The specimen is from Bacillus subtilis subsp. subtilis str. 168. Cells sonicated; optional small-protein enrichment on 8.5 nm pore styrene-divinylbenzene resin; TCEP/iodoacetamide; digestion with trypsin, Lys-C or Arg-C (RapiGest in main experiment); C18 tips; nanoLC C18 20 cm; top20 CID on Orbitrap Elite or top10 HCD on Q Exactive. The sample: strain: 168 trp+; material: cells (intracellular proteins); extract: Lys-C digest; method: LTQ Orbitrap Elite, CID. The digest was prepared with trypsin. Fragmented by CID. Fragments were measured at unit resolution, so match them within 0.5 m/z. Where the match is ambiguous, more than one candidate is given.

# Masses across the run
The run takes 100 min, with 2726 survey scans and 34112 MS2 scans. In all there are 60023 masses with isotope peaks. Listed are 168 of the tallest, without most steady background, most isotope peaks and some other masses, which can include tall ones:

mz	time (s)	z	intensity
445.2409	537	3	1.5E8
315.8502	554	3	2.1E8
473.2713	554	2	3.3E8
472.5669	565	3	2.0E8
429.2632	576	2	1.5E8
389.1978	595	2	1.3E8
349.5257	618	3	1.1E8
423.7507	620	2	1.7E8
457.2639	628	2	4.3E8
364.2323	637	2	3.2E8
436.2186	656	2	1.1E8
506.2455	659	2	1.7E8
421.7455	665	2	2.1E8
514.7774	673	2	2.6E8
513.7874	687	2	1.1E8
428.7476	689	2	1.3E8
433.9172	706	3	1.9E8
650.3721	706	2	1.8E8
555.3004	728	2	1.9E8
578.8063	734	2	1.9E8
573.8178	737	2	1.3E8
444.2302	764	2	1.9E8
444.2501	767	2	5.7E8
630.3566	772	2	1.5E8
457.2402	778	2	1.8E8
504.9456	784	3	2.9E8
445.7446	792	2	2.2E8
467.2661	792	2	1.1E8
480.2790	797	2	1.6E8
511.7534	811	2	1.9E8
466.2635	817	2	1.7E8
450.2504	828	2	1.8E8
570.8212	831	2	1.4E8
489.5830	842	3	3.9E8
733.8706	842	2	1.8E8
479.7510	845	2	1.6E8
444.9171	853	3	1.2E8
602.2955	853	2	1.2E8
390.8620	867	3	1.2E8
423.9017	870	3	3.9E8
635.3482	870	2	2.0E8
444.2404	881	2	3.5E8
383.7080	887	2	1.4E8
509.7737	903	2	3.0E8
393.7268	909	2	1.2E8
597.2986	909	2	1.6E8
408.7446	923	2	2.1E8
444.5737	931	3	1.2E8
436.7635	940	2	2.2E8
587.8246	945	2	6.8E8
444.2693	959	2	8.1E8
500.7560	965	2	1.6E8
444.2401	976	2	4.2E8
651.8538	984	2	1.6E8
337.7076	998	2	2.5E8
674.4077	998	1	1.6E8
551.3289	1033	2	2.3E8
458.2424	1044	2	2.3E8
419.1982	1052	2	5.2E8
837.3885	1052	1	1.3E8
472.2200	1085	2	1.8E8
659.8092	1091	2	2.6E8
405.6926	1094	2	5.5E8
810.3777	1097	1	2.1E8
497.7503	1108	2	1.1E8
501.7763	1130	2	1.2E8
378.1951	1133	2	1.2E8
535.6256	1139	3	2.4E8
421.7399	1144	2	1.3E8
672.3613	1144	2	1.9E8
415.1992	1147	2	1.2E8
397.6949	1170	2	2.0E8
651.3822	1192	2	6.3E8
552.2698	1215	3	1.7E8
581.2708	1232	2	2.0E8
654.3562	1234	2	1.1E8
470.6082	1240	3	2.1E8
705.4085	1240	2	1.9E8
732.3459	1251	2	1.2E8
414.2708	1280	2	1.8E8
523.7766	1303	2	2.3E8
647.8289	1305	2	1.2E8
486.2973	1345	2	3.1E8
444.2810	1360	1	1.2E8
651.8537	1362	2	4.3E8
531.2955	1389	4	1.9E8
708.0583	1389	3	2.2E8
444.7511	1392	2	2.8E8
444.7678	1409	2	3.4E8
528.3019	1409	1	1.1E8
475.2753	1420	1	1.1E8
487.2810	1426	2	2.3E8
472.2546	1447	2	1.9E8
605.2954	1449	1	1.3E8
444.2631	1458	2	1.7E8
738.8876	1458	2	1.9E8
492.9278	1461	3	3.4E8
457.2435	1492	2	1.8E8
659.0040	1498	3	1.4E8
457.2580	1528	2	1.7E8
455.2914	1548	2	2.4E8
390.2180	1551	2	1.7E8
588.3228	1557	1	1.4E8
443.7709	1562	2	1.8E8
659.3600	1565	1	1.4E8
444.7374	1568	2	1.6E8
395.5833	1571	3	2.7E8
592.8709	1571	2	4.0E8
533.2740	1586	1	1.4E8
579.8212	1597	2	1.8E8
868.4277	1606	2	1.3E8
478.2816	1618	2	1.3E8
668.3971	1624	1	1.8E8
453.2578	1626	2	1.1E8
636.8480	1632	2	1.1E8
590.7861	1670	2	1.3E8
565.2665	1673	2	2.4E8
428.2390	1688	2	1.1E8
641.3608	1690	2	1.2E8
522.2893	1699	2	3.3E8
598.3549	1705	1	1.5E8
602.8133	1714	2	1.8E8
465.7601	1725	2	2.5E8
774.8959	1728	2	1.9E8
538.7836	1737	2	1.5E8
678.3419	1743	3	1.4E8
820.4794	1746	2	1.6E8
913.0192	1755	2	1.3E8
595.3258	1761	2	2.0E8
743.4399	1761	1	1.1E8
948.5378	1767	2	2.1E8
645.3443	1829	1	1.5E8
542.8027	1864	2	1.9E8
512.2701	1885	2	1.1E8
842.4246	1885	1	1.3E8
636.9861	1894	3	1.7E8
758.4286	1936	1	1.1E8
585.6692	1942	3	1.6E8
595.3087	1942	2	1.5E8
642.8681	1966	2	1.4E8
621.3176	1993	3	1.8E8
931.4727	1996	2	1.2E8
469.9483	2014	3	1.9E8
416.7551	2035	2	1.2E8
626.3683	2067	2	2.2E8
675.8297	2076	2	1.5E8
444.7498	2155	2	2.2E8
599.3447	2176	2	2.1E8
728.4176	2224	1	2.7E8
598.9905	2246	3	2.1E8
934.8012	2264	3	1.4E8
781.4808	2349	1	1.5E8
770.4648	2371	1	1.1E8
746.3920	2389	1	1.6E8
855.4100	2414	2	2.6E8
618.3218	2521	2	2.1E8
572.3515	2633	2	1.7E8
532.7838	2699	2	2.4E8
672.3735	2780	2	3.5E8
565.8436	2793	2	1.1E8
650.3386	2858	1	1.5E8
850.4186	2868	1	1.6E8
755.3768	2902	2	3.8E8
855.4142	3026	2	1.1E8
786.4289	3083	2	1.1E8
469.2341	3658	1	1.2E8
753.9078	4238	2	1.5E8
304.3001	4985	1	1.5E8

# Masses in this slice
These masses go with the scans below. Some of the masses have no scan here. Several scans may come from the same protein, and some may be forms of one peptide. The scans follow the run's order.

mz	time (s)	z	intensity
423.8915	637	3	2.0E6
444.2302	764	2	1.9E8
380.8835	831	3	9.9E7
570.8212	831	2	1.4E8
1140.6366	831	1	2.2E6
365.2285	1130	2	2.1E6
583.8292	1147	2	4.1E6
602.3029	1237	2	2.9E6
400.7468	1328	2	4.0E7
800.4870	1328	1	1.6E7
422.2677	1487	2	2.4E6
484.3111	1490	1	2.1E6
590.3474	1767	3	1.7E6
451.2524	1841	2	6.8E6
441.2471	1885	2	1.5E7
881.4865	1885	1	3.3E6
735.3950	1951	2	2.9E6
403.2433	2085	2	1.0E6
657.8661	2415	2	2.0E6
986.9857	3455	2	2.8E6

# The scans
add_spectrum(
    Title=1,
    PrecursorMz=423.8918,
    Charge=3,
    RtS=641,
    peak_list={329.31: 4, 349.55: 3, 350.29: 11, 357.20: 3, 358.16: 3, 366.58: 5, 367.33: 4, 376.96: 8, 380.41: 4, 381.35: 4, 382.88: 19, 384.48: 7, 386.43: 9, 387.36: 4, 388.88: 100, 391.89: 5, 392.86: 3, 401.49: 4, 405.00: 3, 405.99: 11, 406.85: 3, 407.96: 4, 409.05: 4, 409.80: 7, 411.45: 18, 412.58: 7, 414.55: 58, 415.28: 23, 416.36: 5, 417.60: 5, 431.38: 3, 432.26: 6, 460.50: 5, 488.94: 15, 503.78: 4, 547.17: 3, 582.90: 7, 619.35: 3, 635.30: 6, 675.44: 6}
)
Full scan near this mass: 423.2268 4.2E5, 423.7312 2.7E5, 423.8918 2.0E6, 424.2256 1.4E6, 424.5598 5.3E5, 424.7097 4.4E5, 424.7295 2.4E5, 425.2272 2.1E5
Ion assignments: no ion series assigned
Suggested sequence: not identified

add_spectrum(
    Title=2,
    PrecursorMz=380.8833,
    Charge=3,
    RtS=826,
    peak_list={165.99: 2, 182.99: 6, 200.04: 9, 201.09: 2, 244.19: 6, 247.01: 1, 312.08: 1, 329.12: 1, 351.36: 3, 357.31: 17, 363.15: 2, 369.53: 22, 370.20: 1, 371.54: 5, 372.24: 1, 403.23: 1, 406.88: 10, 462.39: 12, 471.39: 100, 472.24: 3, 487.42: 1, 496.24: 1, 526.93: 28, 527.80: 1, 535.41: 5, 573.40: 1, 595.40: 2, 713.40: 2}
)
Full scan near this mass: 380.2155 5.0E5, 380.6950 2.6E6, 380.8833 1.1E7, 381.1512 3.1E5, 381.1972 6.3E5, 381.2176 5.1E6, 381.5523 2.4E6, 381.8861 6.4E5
Ion assignments: 182.99: b2-NH3; 200.04: b2; 244.19: y4++; 357.31: y6++ or y9+++; 363.15: b7++; 406.88: y7++; 462.39: y8-H2O++; 471.39: y8++; 535.41: y9++
Suggested sequence: AQEVPEAIRK (confidence 99%)

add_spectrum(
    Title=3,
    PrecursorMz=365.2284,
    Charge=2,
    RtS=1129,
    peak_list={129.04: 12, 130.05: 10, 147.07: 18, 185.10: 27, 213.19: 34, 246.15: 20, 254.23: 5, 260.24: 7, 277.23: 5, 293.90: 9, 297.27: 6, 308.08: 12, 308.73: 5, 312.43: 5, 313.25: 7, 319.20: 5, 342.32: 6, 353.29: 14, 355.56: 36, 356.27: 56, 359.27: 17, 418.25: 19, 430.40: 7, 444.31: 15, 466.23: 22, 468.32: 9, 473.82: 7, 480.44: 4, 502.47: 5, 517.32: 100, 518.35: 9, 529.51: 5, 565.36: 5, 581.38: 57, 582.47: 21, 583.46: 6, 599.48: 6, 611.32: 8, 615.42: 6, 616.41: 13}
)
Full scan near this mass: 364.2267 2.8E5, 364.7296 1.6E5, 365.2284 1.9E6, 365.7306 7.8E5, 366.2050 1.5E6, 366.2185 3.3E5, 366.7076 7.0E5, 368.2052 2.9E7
Ion assignments: 129.04: y1-H2O; 147.07: y1; 185.10: a2; 213.19: b2; 308.73: y6++; 319.20: y3; 356.27: precursor-H2O++; 418.25: y4; 468.32: b5; 517.32: y5; 518.35: y5 isotope; 565.36: b6-H2O; 616.41: y6
Suggested sequence: LVVVGDK (confidence 99%)

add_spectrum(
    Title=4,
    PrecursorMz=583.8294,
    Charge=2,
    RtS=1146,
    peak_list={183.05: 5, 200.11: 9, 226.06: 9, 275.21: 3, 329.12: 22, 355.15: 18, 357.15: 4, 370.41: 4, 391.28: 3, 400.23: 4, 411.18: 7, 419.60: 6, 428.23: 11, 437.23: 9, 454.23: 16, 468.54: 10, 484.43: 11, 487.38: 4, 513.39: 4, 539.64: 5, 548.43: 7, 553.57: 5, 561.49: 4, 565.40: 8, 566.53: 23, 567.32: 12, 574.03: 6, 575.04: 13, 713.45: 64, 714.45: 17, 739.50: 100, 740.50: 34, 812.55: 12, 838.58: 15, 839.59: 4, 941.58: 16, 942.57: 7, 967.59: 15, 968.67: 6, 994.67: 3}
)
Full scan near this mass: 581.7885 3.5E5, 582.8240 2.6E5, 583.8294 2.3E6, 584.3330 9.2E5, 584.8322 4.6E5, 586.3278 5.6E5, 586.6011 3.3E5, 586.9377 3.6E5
Ion assignments: no ion series assigned
Suggested sequence: no peptide assigned

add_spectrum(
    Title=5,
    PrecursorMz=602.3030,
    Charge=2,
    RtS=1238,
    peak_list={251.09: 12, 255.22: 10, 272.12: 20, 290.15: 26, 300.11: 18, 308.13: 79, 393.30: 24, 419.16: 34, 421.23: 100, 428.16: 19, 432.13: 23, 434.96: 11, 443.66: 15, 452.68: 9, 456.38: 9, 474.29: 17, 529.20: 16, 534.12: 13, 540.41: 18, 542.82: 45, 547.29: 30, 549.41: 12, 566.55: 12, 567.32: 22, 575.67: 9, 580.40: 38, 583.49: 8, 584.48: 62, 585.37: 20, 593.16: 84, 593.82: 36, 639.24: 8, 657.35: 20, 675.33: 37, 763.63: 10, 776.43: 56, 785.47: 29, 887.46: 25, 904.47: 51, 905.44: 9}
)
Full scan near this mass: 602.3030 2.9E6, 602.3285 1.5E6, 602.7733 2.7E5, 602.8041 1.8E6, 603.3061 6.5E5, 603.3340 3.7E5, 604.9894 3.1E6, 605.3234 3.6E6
Ion assignments: 272.12: a2; 300.11: b2; 419.16: y4; 428.16: b3; 452.68: y9++; 529.20: b4; 542.82: b10++; 547.29: y5; 593.16: precursor-H2O++; 639.24: b6-H2O; 657.35: b6; 675.33: y7; 776.43: y8; 785.47: b7; 887.46: y9-NH3; 904.47: y9; 905.44: y9 isotope
Suggested sequence: WLQTGAKPSDT (confidence 99%)

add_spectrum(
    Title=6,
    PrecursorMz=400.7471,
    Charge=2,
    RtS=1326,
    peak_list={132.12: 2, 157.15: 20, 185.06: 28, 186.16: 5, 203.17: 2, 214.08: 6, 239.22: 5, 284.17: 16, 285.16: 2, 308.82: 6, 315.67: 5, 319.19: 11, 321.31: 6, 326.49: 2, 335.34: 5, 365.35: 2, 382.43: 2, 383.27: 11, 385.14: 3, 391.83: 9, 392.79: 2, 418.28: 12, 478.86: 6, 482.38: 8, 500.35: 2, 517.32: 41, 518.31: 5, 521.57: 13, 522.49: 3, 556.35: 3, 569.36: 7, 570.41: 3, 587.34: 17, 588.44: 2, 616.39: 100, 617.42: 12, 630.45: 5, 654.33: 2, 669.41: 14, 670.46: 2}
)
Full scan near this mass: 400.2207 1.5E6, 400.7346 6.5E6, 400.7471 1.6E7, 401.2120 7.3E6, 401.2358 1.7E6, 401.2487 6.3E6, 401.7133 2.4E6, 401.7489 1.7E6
Against scan 3, this peptide measures about 71.04 Da heavier. The peaks in common include that scan's y3, y4, y5, y6 and y6++. Moved by the same mass: scan 3's b2 to 284.17 (b3 here).
Ion assignments: 157.15: a2; 185.06: b2; 284.17: b3; 308.82: y6++; 319.19: y3; 383.27: b4; 391.83: precursor-H2O++; 418.28: y4; 482.38: b5; 517.32: y5; 518.31: y5 isotope; 616.39: y6; 617.42: y6 isotope; 654.33: b7
Suggested sequence: ALVVVGDK (confidence 99%)

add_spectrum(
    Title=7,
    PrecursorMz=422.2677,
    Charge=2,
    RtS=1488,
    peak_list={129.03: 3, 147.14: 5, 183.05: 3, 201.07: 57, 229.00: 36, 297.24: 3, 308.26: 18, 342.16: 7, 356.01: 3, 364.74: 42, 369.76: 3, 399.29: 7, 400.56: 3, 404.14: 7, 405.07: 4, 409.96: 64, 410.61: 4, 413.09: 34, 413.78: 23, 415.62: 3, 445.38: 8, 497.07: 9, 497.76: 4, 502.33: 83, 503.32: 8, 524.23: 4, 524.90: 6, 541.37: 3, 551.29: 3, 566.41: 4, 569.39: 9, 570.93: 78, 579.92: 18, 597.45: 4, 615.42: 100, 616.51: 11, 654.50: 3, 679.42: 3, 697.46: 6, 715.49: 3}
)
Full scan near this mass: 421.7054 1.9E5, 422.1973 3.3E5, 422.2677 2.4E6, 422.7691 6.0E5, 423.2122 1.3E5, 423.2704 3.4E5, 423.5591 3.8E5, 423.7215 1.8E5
Ion assignments: 129.03: y1-H2O; 147.14: y1; 201.07: a2; 229.00: b2; 308.26: y6++; 342.16: b3; 364.74: y7++; 399.29: b4; 413.09: precursor-H2O++; 445.38: y4; 502.33: y5; 503.32: y5 isotope; 541.37: a6; 551.29: b6-H2O; 569.39: b6; 597.45: y6-H2O; 615.42: y6; 616.51: y6 isotope; 679.42: b7-H2O; 697.46: b7
Suggested sequence: DLLGGLKK (confidence 95%)

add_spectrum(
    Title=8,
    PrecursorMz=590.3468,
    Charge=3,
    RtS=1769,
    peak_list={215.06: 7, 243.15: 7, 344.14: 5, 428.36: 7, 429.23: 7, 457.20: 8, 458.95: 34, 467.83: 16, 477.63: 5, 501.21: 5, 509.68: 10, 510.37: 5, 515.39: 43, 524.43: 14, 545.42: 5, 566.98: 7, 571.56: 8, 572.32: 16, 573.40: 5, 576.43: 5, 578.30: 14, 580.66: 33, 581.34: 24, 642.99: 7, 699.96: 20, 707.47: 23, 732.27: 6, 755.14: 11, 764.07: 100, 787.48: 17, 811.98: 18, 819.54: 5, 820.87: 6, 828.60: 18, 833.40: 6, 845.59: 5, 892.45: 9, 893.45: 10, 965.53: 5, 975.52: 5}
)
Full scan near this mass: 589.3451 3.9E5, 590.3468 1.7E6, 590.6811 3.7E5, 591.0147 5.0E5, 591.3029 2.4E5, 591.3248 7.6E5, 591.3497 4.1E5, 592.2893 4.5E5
Ion assignments: 215.06: a2; 243.15: b2; 509.68: y13+++; 578.30: y10++; 642.99: y11++; 707.47: y12++; 755.14: y13-H2O++; 764.07: y13++; 787.48: y7; 811.98: b14++; 819.54: y14-H2O++; 828.60: y14++; 965.53: b8-NH3
Suggested sequence: LELEERLVTVNRVAK (confidence 99%)

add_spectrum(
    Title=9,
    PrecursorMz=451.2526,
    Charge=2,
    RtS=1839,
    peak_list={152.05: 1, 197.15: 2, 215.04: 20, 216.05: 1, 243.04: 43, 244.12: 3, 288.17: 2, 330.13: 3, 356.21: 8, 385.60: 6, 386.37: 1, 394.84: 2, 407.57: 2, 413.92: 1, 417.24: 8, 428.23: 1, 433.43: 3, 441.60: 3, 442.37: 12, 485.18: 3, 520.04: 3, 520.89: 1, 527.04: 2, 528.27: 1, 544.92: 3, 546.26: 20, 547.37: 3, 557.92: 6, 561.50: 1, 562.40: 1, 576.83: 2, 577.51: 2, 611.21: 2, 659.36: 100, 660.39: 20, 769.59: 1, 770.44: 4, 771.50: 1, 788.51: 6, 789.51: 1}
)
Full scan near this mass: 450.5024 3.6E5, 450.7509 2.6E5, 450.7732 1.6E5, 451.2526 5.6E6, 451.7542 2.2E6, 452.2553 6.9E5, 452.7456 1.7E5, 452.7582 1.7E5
Ion assignments: 215.04: a2; 243.04: b2; 288.17: y2; 330.13: y5++; 356.21: b3; 417.24: y3; 442.37: precursor-H2O++; 485.18: b4; 546.26: y4; 547.37: y4 isotope; 659.36: y5; 660.39: y5 isotope; 788.51: y6; 789.51: y6 isotope
Suggested sequence: LELEERL (confidence 99%)

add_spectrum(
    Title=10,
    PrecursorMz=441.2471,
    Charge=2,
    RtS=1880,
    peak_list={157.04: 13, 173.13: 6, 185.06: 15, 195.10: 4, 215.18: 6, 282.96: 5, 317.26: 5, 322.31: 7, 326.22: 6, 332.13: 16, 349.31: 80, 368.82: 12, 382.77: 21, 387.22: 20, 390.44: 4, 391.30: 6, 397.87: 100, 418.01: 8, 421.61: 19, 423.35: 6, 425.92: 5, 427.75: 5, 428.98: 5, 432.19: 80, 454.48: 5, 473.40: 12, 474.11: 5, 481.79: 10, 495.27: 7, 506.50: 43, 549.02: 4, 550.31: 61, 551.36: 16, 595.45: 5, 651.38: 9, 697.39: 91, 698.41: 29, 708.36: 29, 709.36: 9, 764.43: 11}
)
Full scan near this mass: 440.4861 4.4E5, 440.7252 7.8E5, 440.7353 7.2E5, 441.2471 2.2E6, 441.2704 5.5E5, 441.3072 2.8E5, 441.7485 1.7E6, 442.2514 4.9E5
Ion assignments: 157.04: a2; 185.06: b2; 332.13: b3; 349.31: y5++; 382.77: b6++; 387.22: y3; 397.87: y6++; 432.19: precursor-H2O++; 495.27: b4; 550.31: y4; 551.36: y4 isotope; 651.38: b5; 697.39: y5; 698.41: y5 isotope; 764.43: b6
Suggested sequence: SPFYRIV (confidence 99%)

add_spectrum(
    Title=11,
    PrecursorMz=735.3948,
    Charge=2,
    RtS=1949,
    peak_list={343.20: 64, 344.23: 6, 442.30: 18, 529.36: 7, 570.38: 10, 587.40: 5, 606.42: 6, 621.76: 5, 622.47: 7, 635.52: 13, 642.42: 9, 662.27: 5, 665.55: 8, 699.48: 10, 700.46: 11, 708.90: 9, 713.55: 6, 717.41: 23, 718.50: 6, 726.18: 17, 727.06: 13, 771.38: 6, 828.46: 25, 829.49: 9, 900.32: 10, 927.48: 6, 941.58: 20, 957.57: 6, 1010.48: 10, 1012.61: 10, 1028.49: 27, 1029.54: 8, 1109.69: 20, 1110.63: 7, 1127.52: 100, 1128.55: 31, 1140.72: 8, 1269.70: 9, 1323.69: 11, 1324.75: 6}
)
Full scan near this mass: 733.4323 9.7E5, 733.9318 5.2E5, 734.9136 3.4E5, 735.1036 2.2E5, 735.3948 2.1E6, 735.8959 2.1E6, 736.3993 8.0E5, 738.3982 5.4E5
Ion assignments: 343.20: y3; 442.30: y4; 529.36: b5; 570.38: y6; 635.52: y12++; 642.42: b6; 699.48: y7; 726.18: precursor-H2O++; 771.38: b7; 828.46: y8; 829.49: y8 isotope; 900.32: b8; 941.58: y9; 957.57: b9; 1010.48: b10-H2O; 1012.61: y10; 1028.49: b10; 1029.54: b10 isotope; 1109.69: b11-H2O; 1127.52: b11; 1128.55: b11 isotope; 1140.72: y11; 1269.70: y12; 1323.69: b13; 1324.75: b13 isotope
Suggested sequence: TVEQAIEEGAVPVK (confidence 99%)

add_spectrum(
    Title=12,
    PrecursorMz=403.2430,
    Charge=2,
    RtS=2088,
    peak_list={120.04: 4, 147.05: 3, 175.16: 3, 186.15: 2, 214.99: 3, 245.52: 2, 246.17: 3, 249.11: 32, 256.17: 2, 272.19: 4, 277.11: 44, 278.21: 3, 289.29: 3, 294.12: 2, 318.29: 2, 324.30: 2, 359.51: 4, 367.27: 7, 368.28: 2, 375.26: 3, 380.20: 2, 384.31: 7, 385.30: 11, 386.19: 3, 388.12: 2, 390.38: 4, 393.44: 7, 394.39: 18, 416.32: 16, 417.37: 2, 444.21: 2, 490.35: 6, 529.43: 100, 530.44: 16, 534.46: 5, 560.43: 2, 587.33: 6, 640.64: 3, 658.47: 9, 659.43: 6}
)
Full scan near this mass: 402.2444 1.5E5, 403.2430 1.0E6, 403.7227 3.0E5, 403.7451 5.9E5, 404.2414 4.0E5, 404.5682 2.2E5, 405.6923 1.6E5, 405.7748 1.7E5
Ion assignments: 147.05: y1; 246.17: y2; 249.11: a2; 277.11: b2; 390.38: b3; 394.39: precursor-H2O++; 416.32: y4; 417.37: y4 isotope; 529.43: y5; 530.44: y5 isotope; 560.43: b5; 658.47: y6
Suggested sequence: FEIGLVK (confidence 99%)

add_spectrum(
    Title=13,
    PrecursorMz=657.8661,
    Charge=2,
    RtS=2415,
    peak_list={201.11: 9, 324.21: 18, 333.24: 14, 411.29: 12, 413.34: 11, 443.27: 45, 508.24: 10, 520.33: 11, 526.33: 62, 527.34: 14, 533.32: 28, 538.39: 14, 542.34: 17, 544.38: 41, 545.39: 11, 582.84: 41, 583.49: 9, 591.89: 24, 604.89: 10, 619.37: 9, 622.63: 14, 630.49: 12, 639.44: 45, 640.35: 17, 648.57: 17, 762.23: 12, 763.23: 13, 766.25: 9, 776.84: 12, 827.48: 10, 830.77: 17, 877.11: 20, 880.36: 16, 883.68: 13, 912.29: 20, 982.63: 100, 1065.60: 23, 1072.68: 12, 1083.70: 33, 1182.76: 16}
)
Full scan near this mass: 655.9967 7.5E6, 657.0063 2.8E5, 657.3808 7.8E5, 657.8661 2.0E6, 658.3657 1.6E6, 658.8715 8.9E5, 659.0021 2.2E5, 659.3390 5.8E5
Ion assignments: 333.24: y3; 542.34: b9++; 545.39: y5; 591.89: b10++; 883.68: b7; 982.63: b8; 1065.60: b9-H2O; 1072.68: y9; 1083.70: b9; 1182.76: b10
Suggested sequence: LELEERLVTVN (confidence 99%)

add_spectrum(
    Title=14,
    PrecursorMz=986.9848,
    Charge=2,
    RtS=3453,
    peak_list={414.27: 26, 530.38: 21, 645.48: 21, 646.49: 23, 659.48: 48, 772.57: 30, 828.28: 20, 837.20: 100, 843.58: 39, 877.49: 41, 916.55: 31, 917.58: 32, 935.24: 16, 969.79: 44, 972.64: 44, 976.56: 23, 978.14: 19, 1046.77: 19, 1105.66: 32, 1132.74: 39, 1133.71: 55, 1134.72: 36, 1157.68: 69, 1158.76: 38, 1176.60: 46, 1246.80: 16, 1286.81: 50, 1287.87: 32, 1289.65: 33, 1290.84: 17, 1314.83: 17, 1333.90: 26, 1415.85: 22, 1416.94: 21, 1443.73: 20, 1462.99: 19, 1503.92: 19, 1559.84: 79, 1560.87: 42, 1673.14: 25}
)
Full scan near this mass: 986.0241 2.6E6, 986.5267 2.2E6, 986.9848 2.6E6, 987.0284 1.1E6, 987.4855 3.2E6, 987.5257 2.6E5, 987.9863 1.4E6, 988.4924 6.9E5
Ion assignments: 414.27: b3; 530.38: y4; 659.48: y5; 772.57: y6; 828.28: y15-H2O++; 837.20: y15++; 843.58: y7; 972.64: y8; 978.14: precursor-H2O++; 1157.68: y10; 1158.76: y10 isotope; 1286.81: y11; 1287.87: y11 isotope; 1314.83: b12; 1415.85: y12; 1416.94: y12 isotope; 1443.73: b13; 1559.84: y14; 1560.87: y14 isotope
Suggested sequence: NWLGSEEGQEALEELLR (confidence 99%)

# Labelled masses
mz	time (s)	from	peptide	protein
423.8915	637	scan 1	unknown	-
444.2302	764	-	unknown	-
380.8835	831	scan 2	AQEVPEAIRK	rpsE
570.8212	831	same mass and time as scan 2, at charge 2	AQEVPEAIRK	rpsE
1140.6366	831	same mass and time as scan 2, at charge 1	AQEVPEAIRK	rpsE
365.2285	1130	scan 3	LVVVGDK	rpsE
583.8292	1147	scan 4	unknown	-
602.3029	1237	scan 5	WLQTGAKPSDT	rpsP
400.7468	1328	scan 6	ALVVVGDK	rpsE
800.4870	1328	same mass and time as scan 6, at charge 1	ALVVVGDK	rpsE
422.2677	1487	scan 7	DLLGGLKK	adk
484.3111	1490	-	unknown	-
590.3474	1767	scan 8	LELEERLVTVNRVAK	rpsE
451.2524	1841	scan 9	LELEERL	rpsE
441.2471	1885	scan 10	SPFYRIV	rpsP
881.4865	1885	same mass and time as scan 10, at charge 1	SPFYRIV	rpsP
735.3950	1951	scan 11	TVEQAIEEGAVPVK	yfmT
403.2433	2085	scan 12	FEIGLVK	yfmT
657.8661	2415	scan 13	LELEERLVTVN	rpsE
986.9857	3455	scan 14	NWLGSEEGQEALEELLR	comN

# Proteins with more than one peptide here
- Scans 2, 3, 6, 8, 9 and 13: 6 peptides of Small ribosomal subunit protein uS5 (rpsE, P21467). These scans cover residues 9-23, 35-42 and 53-62 of its 166 residues.
- Scans 5 and 10: 2 peptides of Small ribosomal subunit protein bS16 (rpsP, P21474). These scans cover residues 15-21 and 59-69 of its 90 residues.
- Scans 11 and 12: 2 peptides of Benzaldehyde dehydrogenase YfmT (yfmT, O06478). These scans cover residues 104-110 and 341-354 of its 485 residues.